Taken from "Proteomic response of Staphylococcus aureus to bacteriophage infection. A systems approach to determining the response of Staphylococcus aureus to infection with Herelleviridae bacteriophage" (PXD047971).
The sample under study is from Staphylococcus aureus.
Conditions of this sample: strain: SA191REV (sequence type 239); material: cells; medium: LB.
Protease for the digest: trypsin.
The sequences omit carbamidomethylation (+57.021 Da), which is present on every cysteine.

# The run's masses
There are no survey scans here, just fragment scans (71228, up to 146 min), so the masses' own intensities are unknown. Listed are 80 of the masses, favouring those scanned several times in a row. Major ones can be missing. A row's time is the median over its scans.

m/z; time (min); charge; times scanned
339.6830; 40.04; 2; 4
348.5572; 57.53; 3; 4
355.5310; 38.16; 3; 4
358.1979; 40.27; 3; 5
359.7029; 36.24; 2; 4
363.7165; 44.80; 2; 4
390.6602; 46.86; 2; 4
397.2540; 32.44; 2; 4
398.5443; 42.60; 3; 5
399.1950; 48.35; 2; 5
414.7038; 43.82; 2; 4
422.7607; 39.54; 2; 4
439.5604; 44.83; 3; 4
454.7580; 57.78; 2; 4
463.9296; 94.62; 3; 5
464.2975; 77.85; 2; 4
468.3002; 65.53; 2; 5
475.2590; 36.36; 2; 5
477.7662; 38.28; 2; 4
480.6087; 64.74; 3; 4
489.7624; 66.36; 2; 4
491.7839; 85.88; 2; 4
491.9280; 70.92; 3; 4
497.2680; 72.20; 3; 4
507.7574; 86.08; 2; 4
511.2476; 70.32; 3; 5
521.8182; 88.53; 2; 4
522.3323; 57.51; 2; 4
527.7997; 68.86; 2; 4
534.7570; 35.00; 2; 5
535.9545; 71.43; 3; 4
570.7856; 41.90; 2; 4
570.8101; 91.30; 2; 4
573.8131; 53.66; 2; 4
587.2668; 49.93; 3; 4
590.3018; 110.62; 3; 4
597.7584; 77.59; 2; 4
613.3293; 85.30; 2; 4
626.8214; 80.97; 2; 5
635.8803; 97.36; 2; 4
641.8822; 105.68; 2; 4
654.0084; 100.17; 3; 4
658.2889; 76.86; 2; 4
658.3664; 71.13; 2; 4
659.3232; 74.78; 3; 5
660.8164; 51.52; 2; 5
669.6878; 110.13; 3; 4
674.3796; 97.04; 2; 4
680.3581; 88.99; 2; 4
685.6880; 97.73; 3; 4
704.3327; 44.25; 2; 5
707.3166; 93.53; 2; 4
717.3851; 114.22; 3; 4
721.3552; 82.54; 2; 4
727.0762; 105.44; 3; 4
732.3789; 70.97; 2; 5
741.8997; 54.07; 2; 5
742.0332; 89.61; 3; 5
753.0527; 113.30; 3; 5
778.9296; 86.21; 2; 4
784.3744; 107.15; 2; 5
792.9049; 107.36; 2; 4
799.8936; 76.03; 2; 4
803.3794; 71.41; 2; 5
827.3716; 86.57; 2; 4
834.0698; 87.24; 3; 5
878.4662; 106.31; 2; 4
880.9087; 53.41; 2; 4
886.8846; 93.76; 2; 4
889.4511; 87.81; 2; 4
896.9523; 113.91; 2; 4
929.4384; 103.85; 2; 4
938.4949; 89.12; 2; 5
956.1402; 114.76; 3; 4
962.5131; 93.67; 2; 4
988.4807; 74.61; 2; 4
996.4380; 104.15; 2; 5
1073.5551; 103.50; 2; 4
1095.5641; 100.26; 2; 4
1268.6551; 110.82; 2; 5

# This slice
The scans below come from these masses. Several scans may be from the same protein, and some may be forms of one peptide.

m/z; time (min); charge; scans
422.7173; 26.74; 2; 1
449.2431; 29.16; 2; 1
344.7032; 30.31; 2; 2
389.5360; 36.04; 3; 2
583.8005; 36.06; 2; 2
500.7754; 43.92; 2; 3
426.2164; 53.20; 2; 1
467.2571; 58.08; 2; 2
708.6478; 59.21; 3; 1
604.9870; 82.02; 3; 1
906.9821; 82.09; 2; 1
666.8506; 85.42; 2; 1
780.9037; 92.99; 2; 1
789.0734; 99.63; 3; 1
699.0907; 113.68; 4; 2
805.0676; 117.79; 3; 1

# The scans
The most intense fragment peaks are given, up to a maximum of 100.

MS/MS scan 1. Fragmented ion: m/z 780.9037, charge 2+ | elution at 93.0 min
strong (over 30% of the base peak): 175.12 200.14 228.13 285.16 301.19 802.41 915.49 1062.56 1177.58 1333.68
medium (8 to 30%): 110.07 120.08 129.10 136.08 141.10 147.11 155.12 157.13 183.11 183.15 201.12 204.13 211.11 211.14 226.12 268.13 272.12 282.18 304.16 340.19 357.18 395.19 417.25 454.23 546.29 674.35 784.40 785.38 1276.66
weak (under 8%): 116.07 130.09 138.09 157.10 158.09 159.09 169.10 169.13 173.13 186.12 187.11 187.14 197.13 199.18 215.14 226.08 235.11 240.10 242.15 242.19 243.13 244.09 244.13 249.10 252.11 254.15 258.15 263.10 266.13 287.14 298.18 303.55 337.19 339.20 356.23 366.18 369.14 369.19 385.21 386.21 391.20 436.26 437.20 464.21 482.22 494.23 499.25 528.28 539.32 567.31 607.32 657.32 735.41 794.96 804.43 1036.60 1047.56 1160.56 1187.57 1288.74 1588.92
Best candidate: NLGVDFLQQEIER
Conf.: high, 99%
Source protein: Probable endonuclease 4 (nfo, P63537)
What each peak is: 120.08 = immonium F | 129.10 = int(GV-28) | 157.10 = int(GV) | 158.09 = y1-17 | 175.12 = y1 | 200.14 = a2 | 211.11 = b2-17 | 215.14 = int(EI-28) | 228.13 = b2 | 235.11 = int(DF-28) | 242.15 = int(LQ) | 243.13 = int(EI) | 263.10 = int(DF) | 268.13 = b3-17 | 272.12 = int(GVD) | 285.16 = b3 | 287.14 = y2-17 | 304.16 = y2 | 385.21 = int(LGVD) | 417.25 = y3 | 482.22 = b5-17 | 499.25 = b5 | 528.28 = y4-18 | 546.29 = y4 | 657.32 = y5-17 | 674.35 = y5 | 784.40 = y6-18 | 785.38 = y6-17 | 802.41 = y6 | 915.49 = y7 | 1062.56 = y8 | 1160.56 = y9-17 | 1177.58 = y9 | 1276.66 = y10 | 1333.68 = y11

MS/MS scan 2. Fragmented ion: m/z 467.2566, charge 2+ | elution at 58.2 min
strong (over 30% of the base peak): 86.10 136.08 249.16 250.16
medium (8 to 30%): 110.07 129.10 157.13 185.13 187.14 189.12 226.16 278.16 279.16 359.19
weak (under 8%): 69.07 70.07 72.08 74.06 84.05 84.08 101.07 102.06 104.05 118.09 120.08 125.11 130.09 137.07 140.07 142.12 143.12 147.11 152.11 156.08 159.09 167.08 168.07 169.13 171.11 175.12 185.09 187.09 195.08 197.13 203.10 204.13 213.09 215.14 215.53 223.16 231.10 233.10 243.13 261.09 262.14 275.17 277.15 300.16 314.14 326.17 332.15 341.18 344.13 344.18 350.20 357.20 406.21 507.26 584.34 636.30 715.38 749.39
Best candidate: IALETMAGK
Conf.: high, 99%
Source protein: Probable endonuclease 4 (nfo, P63537)
What each peak is: 74.06 = immonium T | 84.05 = immonium E-18 | 84.08 = immonium K-17 | 86.10 = immonium L/I | 102.06 = immonium E | 104.05 = immonium M | 129.10 = y1-18 | 130.09 = y1-17 | 147.11 = y1 | 157.13 = a2 | 185.13 = b2 | 204.13 = y2 | 275.17 = y3 | 406.21 = y4 | 507.26 = y5 | 636.30 = y6 | 749.39 = y7
Apparently also in the isolation window: LTETLEMPKPDK (3+), giving 215.14 = b2 | 262.14 = y2 | 344.18 = b3 | 359.19 = y3 | 584.34 = y5 | 715.38 = y6

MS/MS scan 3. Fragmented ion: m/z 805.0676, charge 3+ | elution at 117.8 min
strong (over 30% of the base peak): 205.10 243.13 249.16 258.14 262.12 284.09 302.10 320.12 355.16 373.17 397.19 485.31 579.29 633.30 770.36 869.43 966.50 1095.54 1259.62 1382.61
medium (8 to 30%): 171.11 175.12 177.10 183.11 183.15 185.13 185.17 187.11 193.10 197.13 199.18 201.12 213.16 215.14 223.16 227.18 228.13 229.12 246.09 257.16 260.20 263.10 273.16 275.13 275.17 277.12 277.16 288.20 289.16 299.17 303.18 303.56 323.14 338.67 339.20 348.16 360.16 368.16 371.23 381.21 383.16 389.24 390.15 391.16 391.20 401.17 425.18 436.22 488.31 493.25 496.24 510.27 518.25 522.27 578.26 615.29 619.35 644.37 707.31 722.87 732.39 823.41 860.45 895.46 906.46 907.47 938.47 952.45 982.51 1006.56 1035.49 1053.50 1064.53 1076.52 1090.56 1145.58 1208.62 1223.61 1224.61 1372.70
Best candidate: IGFGYIGFDALNYIVHHDSFK
Conf.: high, 99%
Source protein: Probable endonuclease 4 (nfo, P63537)
What each peak is: 171.11 = b2 | 277.16 = y2-17 | 381.21 = y3 | 496.24 = y4 | 615.29 = y5-18 | 633.30 = y5 | 770.36 = y6 | 869.43 = y7 | 938.47 = y16^2+ | 952.45 = b9-18 | 982.51 = y8 | 1145.58 = y9 | 1259.62 = y10 | 1372.70 = y11

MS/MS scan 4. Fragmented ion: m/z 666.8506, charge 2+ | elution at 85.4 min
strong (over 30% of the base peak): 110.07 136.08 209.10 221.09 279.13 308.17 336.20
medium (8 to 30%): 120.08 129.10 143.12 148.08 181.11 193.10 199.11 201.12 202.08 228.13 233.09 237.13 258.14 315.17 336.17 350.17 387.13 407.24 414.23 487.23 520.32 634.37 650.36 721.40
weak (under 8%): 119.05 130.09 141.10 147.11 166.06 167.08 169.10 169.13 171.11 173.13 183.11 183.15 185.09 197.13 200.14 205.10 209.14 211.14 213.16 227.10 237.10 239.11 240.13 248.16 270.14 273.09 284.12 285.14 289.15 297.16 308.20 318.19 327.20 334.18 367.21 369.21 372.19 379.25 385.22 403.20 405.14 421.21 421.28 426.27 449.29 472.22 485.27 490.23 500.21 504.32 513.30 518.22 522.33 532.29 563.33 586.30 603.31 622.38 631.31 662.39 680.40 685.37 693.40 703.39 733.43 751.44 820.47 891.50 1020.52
Best candidate: YGLSNIVVHAPY
Conf.: high, 99%
Source protein: Probable endonuclease 4 (nfo, P63537)
What each peak is: 110.07 = immonium H | 136.08 = immonium Y | 193.10 = a2 | 221.09 = b2 | 240.13 = int(GLS-18) | 258.14 = int(GLS) | 279.13 = y2 | 297.16 = int(LSN-18) | 308.17 = int(VHA) | 315.17 = int(LSN) | 327.20 = int(NIV) | 334.18 = b3 | 336.20 = int(VVH) | 350.17 = y3 | 372.19 = int(GLSN) | 403.20 = b4-18 | 407.24 = int(VVHA) | 414.23 = int(SNIV) | 421.21 = b4 | 426.27 = int(NIVV) | 449.29 = int(IVVH) | 487.23 = y4 | 518.22 = b5-17 | 586.30 = y5 | 631.31 = b6-17 | 685.37 = y6

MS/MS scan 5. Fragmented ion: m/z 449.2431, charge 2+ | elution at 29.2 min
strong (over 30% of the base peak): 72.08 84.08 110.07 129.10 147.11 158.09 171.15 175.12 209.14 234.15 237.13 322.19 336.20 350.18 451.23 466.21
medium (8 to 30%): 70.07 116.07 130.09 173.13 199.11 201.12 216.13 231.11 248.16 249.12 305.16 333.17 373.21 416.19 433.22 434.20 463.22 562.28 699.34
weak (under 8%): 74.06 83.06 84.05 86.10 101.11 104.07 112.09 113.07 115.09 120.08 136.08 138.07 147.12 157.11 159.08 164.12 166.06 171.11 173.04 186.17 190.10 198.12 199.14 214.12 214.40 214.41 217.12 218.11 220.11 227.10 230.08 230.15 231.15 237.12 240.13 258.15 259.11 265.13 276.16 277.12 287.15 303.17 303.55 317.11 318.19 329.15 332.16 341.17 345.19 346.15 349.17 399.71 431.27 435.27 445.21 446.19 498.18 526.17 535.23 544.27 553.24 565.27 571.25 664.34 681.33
Best candidate: VVHVNDSK
Conf.: high, 99%
Source protein: Probable endonuclease 4 (nfo, P63537)
What each peak is: 72.08 = immonium V | 84.08 = immonium K-17 | 101.11 = immonium K | 110.07 = immonium H | 129.10 = y1-18 | 130.09 = y1-17 | 147.11 = y1 | 171.15 = a2 | 199.14 = b2 | 209.14 = int(VH-28) | 214.12 = int(VN) | 216.13 = y2-18 | 217.12 = y2-17 | 230.08 = int(ND) | 234.15 = y2 | 237.13 = int(VH) | 317.11 = int(NDS) | 318.19 = b3-18 | 329.15 = int(VND) | 336.20 = b3 | 341.17 = y6-18^2+ | 349.17 = y3 | 350.18 = y6^2+ | 399.71 = y7^2+ | 435.27 = b4 | 445.21 = y4-18 | 446.19 = y4-17 | 463.22 = y4 | 466.21 = int(HVND) | 544.27 = y5-18 | 562.28 = y5 | 664.34 = b6 | 681.33 = y6-18 | 699.34 = y6

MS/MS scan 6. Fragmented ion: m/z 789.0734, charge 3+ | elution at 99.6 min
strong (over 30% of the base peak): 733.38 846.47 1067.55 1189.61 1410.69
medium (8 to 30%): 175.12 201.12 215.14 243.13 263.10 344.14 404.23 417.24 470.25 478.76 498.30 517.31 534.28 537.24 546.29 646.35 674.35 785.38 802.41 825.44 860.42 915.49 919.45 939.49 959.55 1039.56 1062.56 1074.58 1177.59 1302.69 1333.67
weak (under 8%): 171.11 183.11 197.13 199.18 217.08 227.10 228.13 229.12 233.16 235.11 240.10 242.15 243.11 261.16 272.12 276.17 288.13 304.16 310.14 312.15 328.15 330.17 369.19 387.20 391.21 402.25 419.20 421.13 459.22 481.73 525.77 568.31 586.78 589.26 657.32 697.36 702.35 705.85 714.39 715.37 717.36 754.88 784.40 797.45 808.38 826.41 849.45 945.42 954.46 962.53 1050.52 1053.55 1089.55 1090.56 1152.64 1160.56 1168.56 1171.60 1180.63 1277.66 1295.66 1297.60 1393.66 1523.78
Against scan 1, the neutral mass is about 804.41 Da heavier. Recurring here: scan 1's y3, y4, y5, y6, y7, y8, y9 and y11. Shifted by that mass: scan 1's b3 to 1089.55 (b10 here).
Best candidate: TTKPETFNLGVDFLQQEIER
Conf.: high, 99%
Source protein: Probable endonuclease 4 (nfo, P63537)
What each peak is: 175.12 = y1 | 304.16 = y2 | 417.24 = y3 | 546.29 = y4 | 657.32 = y5-17 | 674.35 = y5 | 715.37 = y12-17^2+ | 784.40 = y6-18 | 785.38 = y6-17 | 802.41 = y6 | 915.49 = y7 | 919.45 = b8 | 1062.56 = y8 | 1089.55 = b10 | 1090.56 = b10 13C | 1160.56 = y9-17 | 1171.60 = b11-17 | 1177.59 = y9 | 1333.67 = y11

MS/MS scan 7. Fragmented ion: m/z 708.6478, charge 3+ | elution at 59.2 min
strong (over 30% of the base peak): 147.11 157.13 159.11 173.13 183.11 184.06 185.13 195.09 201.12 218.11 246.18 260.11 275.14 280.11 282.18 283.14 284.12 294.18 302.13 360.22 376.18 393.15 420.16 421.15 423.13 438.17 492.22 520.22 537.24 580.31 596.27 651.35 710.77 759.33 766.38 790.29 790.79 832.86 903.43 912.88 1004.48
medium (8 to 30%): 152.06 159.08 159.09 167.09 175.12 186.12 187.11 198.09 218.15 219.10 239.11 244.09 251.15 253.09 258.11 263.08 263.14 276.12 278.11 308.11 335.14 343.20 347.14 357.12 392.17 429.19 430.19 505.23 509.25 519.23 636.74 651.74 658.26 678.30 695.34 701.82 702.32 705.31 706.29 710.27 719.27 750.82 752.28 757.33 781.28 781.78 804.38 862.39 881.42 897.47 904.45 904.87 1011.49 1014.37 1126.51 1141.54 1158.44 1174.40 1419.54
Best candidate: LSVCFDTCHTHDAGYNVK
Conf.: high, 99%
Source protein: Probable endonuclease 4 (nfo, P63537)
What each peak is: 147.11 = y1 | 173.13 = a2 | 183.11 = b2-18 | 201.12 = b2 | 244.09 = int(DAG) | 246.18 = y2 | 282.18 = b3-18 | 335.14 = int(GYN) | 343.20 = y3-17 | 347.14 = int(SVC) | 360.22 = y3 | 423.13 = int(CFD) | 580.31 = y5 | 651.35 = y6 | 701.82 = y12^2+ | 702.32 = y12^2+ 13C | 750.82 = y13-17^2+ | 759.33 = y13^2+ | 766.38 = y7 | 832.86 = y14^2+ | 903.43 = y8 | 912.88 = y15^2+ | 1004.48 = y9 | 1141.54 = y10

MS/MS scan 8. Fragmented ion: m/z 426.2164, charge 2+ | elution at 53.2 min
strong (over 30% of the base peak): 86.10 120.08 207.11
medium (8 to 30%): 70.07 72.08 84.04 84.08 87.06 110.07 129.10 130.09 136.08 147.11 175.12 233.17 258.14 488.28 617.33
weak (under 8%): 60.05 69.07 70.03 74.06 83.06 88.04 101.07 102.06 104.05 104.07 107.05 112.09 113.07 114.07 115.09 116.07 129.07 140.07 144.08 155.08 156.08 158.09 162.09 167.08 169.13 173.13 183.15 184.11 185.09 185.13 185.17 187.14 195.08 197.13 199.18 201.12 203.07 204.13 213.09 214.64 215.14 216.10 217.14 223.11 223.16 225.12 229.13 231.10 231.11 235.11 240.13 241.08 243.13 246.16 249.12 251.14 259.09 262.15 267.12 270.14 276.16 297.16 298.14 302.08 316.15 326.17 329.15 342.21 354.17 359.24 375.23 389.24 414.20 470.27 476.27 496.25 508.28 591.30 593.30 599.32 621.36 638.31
Best candidate: SFEELAR
Conf.: high, 99%
Source protein: Probable endonuclease 4 (nfo, P63537)
What each peak is: 60.05 = a1 | 84.04 = immonium E-18 | 86.10 = immonium L/I | 102.06 = immonium E | 112.09 = immonium R-17 | 120.08 = immonium F | 158.09 = y1-17 | 175.12 = y1 | 185.13 = int(LA) | 207.11 = a2 | 215.14 = int(EL-28) | 225.12 = int(EL-18) | 229.13 = y2-17 | 231.10 = int(EE-28) | 235.11 = b2 | 241.08 = int(EE-18) | 243.13 = int(EL) | 246.16 = y2 | 259.09 = int(EE) | 342.21 = y3-17 | 359.24 = y3 | 470.27 = y4-18 | 488.28 = y4 | 599.32 = y5-18 | 617.33 = y5

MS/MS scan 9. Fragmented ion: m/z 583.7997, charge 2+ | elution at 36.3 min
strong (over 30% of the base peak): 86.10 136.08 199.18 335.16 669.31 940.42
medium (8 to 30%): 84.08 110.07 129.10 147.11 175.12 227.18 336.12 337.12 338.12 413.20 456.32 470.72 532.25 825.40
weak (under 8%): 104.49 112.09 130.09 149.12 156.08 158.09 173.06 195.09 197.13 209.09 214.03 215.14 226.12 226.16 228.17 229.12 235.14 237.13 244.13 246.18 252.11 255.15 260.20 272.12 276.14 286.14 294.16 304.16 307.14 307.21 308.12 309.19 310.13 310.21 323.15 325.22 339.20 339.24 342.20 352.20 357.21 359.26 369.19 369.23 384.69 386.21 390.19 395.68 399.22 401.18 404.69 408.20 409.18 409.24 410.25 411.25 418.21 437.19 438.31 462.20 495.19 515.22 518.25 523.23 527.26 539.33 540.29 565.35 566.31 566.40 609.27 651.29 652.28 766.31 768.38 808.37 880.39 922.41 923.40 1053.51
Best candidate: IIDGVHNNER
Conf.: high, 99%
Source protein: Probable endonuclease 4 (nfo, P63537)
What each peak is: 86.10 = immonium L/I | 110.07 = immonium H | 112.09 = immonium R-17 | 158.09 = y1-17 | 173.06 = int(DG) | 175.12 = y1 | 199.18 = a2 | 227.18 = b2 | 229.12 = int(ID) | 237.13 = int(VH) | 252.11 = int(HN) | 272.12 = int(DGV) | 286.14 = int(IDG) | 294.16 = int(GVH) | 304.16 = y2 | 335.16 = y5^2+ | 342.20 = b3 | 384.69 = y6^2+ | 399.22 = b4 | 401.18 = y3-17 | 404.69 = y7-17^2+ | 408.20 = int(GVHN) | 413.20 = y7^2+ | 418.21 = y3 | 462.20 = y8-17^2+ | 470.72 = y8^2+ | 495.19 = int(HNNE) | 515.22 = y4-17 | 518.25 = y9-18^2+ | 527.26 = y9^2+ | 532.25 = y4 | 652.28 = y5-17 | 669.31 = y5 | 768.38 = y6 | 808.37 = y7-17 | 825.40 = y7 | 922.41 = y8-18 | 923.40 = y8-17 | 940.42 = y8 | 1053.51 = y9

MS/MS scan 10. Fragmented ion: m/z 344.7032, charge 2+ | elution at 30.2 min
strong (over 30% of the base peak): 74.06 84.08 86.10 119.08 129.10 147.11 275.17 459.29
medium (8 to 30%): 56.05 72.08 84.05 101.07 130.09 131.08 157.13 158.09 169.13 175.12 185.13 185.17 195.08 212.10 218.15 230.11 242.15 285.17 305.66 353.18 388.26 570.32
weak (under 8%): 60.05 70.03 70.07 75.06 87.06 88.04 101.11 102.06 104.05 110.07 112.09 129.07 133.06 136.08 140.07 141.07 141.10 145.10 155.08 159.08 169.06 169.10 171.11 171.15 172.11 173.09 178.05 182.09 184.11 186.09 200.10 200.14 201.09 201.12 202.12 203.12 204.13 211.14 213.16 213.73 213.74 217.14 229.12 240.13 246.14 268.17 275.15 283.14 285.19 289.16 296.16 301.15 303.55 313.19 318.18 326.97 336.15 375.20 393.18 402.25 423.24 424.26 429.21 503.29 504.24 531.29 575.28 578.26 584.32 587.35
Best candidate: TQAIGAK
Conf.: medium, 75%
Other possibilities: TQALGAK [very low, 20%]
The sequence fits with Ile and with Leu.
Source protein: Probable endonuclease 4 (nfo, P63537)
What each peak is for the first candidate: 74.06 = a1 | 84.05 = immonium Q-17 | 84.08 = immonium K-17 | 86.10 = immonium L/I | 101.07 = immonium Q | 101.11 = immonium K | 129.07 = int(GA) | 129.10 = y1-18 | 130.09 = y1-17 | 147.11 = y1 | 157.13 = int(AI-28) | 171.11 = int(IG) | 172.11 = int(QA-28) | 185.13 = int(AI) | 200.10 = int(QA) | 200.14 = y2-18 | 201.12 = y2-17 | 202.12 = a2 | 212.10 = b2-18 | 218.15 = y2 | 230.11 = b2 | 242.15 = int(AIG) | 275.17 = y3 | 283.14 = b3-18 | 301.15 = b3 | 313.19 = int(QAI) | 388.26 = y4 | 459.29 = y5 | 570.32 = y6-17 | 587.35 = y6

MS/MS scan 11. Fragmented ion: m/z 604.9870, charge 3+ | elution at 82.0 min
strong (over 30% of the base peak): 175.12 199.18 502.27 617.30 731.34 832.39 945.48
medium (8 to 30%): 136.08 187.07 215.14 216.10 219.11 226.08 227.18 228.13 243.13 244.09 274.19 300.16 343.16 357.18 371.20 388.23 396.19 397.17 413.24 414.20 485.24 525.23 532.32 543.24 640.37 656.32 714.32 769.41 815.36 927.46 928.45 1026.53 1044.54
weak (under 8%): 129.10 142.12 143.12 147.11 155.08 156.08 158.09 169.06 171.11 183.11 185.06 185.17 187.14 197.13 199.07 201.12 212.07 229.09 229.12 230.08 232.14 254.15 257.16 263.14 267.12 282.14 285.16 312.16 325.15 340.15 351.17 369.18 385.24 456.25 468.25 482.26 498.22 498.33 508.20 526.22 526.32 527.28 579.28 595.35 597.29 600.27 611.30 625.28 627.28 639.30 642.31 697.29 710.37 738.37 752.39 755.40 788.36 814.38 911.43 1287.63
Best candidate: IIEGLNEVLTNDNNVR
Conf.: high, 99%
Source protein: Probable endonuclease 4 (nfo, P63537)
What each peak is: 143.12 = int(GL-28) | 158.09 = y1-17 | 169.06 = int(EG-18) | 171.11 = int(GL) | 175.12 = y1 | 187.07 = int(EG) | 187.14 = int(LT-28) | 197.13 = int(LT-18) | 199.18 = a2 | 201.12 = int(EV-28) | 215.14 = int(LT) | 216.10 = int(TN) | 226.08 = int(NE-18) | 227.18 = b2 | 228.13 = int(LN) | 229.09 = int(NN) | 229.12 = int(EV) | 230.08 = int(ND) | 243.13 = int(IE) | 244.09 = int(NE) | 257.16 = y2-17 | 274.19 = y2 | 282.14 = int(IEG-18) | 285.16 = int(GLN) | 300.16 = int(IEG) | 325.15 = int(NEV-18) | 343.16 = int(NEV) | 357.18 = int(LNE) | 371.20 = y3-17 | 385.24 = a4 | 388.23 = y3 | 413.24 = b4 | 414.20 = int(EGLN) | 456.25 = int(LNEV) | 485.24 = y4-17 | 498.33 = a5 | 502.27 = y4 | 526.32 = b5 | 600.27 = y5-17 | 617.30 = y5 | 640.37 = b6 | 714.32 = y6-17 | 731.34 = y6 | 752.39 = b7-17 | 769.41 = b7 | 814.38 = y7-18 | 815.36 = y7-17 | 832.39 = y7 | 927.46 = y8-18 | 928.45 = y8-17 | 945.48 = y8 | 1026.53 = y9-18 | 1044.54 = y9 | 1287.63 = y11

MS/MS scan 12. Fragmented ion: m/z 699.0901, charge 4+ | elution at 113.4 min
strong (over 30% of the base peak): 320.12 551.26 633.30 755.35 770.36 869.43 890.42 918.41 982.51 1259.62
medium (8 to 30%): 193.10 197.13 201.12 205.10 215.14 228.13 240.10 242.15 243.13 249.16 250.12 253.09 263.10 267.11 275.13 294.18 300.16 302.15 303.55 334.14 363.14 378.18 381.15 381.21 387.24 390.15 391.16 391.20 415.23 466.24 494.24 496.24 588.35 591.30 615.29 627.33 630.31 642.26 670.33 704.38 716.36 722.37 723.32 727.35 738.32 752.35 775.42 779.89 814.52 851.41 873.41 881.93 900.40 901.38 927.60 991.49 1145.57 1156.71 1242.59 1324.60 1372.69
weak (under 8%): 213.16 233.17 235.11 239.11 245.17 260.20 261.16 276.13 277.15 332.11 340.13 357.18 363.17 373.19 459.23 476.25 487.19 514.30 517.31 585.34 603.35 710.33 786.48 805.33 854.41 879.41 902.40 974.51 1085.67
Against scan 3, the neutral mass is about 380.15 Da heavier. Recurring here: that scan's y4, y5, y6, y7, y8, y9, y10 and y11. Shifted by that mass: scan 3's b2 to 551.26 (b5 here).
Best candidate: HENIGFGYIGFDALNYIVHHDSFK
Conf.: high, 99%
Source protein: Probable endonuclease 4 (nfo, P63537)
What each peak is: 205.10 = int(GF) | 213.16 = int(IV) | 228.13 = int(NI) | 235.11 = int(SF) | 239.11 = a2 | 253.09 = int(HD) | 263.10 = int(FD) | 267.11 = b2 | 275.13 = int(HH) | 276.13 = b5^2+ | 277.15 = y2-17 | 294.18 = y2 | 300.16 = int(DAL) | 320.12 = int(GFD) | 334.14 = int(FDA) | 340.13 = int(HDS) | 357.18 = int(ENI) | 363.14 = b3-18 | 378.18 = b7^2+ | 381.15 = b3 | 381.21 = y3 | 390.15 = int(HHD) | 391.16 = int(GFDA) | 391.20 = int(LNY) | 466.24 = a4 | 487.19 = int(HDSF) | 494.24 = b4 | 496.24 = y4 | 551.26 = b5 | 615.29 = y5-18 | 630.31 = y10^2+ | 633.30 = y5 | 722.37 = y12^2+ | 727.35 = a7 | 738.32 = b7-17 | 752.35 = y6-18 | 755.35 = b7 | 770.36 = y6 | 779.89 = y13^2+ | 851.41 = y7-18 | 869.43 = y7 | 873.41 = y15-17^2+ | 881.93 = y15^2+ | 890.42 = a8 | 900.40 = b8-18 | 901.38 = b8-17 | 918.41 = b8 | 982.51 = y8 | 1145.57 = y9 | 1242.59 = y10-17 | 1259.62 = y10 | 1372.69 = y11

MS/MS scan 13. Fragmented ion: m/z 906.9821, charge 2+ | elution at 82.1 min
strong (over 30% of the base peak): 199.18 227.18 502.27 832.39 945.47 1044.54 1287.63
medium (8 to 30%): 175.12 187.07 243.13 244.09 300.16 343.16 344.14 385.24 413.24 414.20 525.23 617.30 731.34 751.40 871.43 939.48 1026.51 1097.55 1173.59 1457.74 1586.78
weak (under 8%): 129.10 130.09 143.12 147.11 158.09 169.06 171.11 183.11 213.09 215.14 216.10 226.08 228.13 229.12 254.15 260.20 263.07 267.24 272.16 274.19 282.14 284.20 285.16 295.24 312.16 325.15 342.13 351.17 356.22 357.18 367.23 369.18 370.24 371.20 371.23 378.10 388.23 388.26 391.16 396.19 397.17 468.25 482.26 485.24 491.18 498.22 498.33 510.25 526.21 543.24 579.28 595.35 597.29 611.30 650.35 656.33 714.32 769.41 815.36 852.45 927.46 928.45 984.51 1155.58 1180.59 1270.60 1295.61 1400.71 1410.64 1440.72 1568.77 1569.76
Same neutral mass as scan 11, in a different charge state and at about the same time. Recurring here: that scan's y3, y4, y5, y6, y7, y8, y9 and y11.
Best candidate: IIEGLNEVLTNDNNVR
Conf.: fairly high, 90%
Source protein: Probable endonuclease 4 (nfo, P63537)
What each peak is: 143.12 = int(GL-28) | 158.09 = y1-17 | 169.06 = int(EG-18) | 171.11 = int(GL) | 175.12 = y1 | 187.07 = int(EG) | 199.18 = a2 | 215.14 = int(LT) | 216.10 = int(TN) | 226.08 = int(NE-18) | 227.18 = b2 | 228.13 = int(LN) | 229.12 = int(EV) | 243.13 = int(IE) | 244.09 = int(NE) | 274.19 = y2 | 282.14 = int(IEG-18) | 285.16 = int(GLN) | 300.16 = int(IEG) | 325.15 = int(NEV-18) | 343.16 = int(NEV) | 356.22 = b3 | 357.18 = int(LNE) | 371.20 = y3-17 | 385.24 = a4 | 388.23 = y3 | 413.24 = b4 | 414.20 = int(EGLN) | 485.24 = y4-17 | 502.27 = y4 | 617.30 = y5 | 714.32 = y6-17 | 731.34 = y6 | 751.40 = b7-18 | 769.41 = b7 | 815.36 = y7-17 | 832.39 = y7 | 927.46 = y8-18 | 928.45 = y8-17 | 945.47 = y8 | 1044.54 = y9 | 1155.58 = y10-18 | 1173.59 = y10 | 1270.60 = y11-17 | 1287.63 = y11 | 1400.71 = y12 | 1440.72 = y13-17 | 1457.74 = y13 | 1568.77 = y14-18 | 1569.76 = y14-17 | 1586.78 = y14

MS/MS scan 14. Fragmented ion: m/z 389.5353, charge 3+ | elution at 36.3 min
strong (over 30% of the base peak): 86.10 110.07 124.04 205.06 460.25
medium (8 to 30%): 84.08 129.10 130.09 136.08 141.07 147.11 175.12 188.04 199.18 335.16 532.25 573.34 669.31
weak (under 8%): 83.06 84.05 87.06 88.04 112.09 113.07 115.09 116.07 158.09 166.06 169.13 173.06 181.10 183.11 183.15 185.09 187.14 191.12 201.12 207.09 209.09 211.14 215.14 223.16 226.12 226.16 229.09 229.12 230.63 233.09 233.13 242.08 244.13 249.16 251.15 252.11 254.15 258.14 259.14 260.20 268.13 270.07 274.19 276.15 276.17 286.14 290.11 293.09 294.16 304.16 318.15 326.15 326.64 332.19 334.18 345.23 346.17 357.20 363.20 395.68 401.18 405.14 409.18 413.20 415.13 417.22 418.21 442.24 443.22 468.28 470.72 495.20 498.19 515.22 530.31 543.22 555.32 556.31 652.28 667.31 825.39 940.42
The same neutral mass as scan 9, at another charge and at about the same time. The peaks in common include scan 9's y3, y4, y5, y5^2+, y7, y7^2+, y8 and y8^2+.
Best candidate: IIDGVHNNER
Conf.: high, 99%
Source protein: Probable endonuclease 4 (nfo, P63537)
What each peak is: 84.05 = immonium E-18 | 86.10 = immonium L/I | 87.06 = immonium N | 88.04 = immonium D | 110.07 = immonium H | 112.09 = immonium R-17 | 158.09 = y1-17 | 173.06 = int(DG) | 175.12 = y1 | 199.18 = a2 | 201.12 = int(ID-28) | 229.09 = int(NN) | 229.12 = int(ID) | 252.11 = int(HN) | 286.14 = int(IDG) | 294.16 = int(GVH) | 304.16 = y2 | 326.15 = y5-18^2+ | 326.64 = y5-17^2+ | 335.16 = y5^2+ | 401.18 = y3-17 | 409.18 = int(DGVH) | 413.20 = y7^2+ | 418.21 = y3 | 470.72 = y8^2+ | 495.20 = int(HNNE) | 515.22 = y4-17 | 532.25 = y4 | 652.28 = y5-17 | 669.31 = y5 | 825.39 = y7 | 940.42 = y8

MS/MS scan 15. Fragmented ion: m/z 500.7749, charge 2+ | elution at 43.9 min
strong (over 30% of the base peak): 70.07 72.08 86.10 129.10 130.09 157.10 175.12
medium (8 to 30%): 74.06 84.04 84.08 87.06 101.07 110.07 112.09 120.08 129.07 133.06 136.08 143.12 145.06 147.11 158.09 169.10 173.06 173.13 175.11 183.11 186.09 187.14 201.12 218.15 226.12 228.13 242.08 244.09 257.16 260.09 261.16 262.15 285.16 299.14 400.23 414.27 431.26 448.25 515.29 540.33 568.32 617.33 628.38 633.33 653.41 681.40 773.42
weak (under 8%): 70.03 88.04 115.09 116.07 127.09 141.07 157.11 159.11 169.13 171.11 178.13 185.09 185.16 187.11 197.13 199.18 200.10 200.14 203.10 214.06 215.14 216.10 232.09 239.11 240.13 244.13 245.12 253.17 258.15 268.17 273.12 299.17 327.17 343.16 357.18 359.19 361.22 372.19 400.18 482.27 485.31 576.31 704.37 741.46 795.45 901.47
Best candidate: VGAGVDAGINK
Conf.: high, 99%
Source protein: Probable endonuclease 4 (nfo, P63537)
What each peak is: 72.08 = immonium V | 84.08 = immonium K-17 | 86.10 = immonium L/I | 87.06 = immonium N | 88.04 = immonium D | 129.10 = a2 | 130.09 = y1-17 | 147.11 = y1 | 157.10 = b2 | 186.09 = int(GAG) | 200.14 = a3 | 228.13 = b3 | 244.09 = int(DAG) | 244.13 = y2-17 | 257.16 = a4 | 261.16 = y2 | 285.16 = b4 | 343.16 = int(AGVD) | 357.18 = int(DAGI) | 431.26 = y4 | 617.33 = y6 | 773.42 = y8 | 901.47 = y10

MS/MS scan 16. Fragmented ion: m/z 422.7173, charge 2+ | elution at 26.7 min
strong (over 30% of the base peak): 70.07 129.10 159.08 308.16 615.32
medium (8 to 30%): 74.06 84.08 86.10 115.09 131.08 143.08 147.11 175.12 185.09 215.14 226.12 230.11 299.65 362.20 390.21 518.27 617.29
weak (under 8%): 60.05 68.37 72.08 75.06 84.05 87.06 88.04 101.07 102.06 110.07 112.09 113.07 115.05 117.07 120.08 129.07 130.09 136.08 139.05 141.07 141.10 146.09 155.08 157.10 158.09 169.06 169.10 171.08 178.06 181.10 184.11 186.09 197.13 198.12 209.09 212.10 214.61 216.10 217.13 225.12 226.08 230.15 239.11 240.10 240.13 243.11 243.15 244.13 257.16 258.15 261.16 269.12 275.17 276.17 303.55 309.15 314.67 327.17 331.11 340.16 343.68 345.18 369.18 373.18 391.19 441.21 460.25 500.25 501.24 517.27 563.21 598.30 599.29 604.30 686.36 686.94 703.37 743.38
Best candidate: TGAPQNTR
Conf.: high, 99%
Source protein: Probable endonuclease 4 (nfo, P63537)
What each peak is: 70.07 = immonium P | 74.06 = a1 | 84.05 = immonium Q-17 | 87.06 = immonium N | 101.07 = immonium Q | 112.09 = immonium R-17 | 129.07 = int(GA) | 131.08 = a2 | 141.07 = b2-18 | 141.10 = int(AP-28) | 158.09 = y1-17 | 159.08 = b2 | 169.10 = int(AP) | 175.12 = y1 | 198.12 = int(PQ-28) | 212.10 = b3-18 | 216.10 = int(NT) | 226.12 = int(PQ) | 230.11 = b3 | 243.11 = int(QN) | 276.17 = y2 | 299.65 = y5-17^2+ | 308.16 = y5^2+ | 327.17 = b4 | 340.16 = int(PQN) | 343.68 = y6^2+ | 373.18 = y3-17 | 390.21 = y3 | 441.21 = int(PQNT) | 500.25 = y4-18 | 501.24 = y4-17 | 518.27 = y4 | 598.30 = y5-17 | 615.32 = y5 | 686.36 = y6 | 743.38 = y7

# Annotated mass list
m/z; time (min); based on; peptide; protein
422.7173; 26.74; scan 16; TGAPQNTR; nfo
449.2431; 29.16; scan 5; VVHVNDSK; nfo
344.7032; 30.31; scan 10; TQAIGAK (I or L uncertain); nfo
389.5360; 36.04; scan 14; IIDGVHNNER; nfo
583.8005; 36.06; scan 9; IIDGVHNNER; nfo
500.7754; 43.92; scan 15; VGAGVDAGINK; nfo
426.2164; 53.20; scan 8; SFEELAR; nfo
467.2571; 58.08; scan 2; IALETMAGK; nfo
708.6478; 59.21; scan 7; LSVCFDTCHTHDAGYNVK; nfo
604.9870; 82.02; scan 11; IIEGLNEVLTNDNNVR; nfo
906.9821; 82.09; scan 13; IIEGLNEVLTNDNNVR; nfo
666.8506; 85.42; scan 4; YGLSNIVVHAPY; nfo
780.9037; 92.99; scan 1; NLGVDFLQQEIER; nfo
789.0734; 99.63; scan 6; TTKPETFNLGVDFLQQEIER; nfo
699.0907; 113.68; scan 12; HENIGFGYIGFDALNYIVHHDSFK; nfo
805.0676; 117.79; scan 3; IGFGYIGFDALNYIVHHDSFK; nfo

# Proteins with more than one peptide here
- Scans 1, 2, 3, 4, 5, 6, 7, 8, 9, 10, 11, 12, 13, 14, 15 and 16: 14 peptides of Probable endonuclease 4 (nfo, P63537). These scans cover residues 34-41, 60-71, 78-104, 114-149, 156-190, 211-218 and 228-251 of its 296 residues.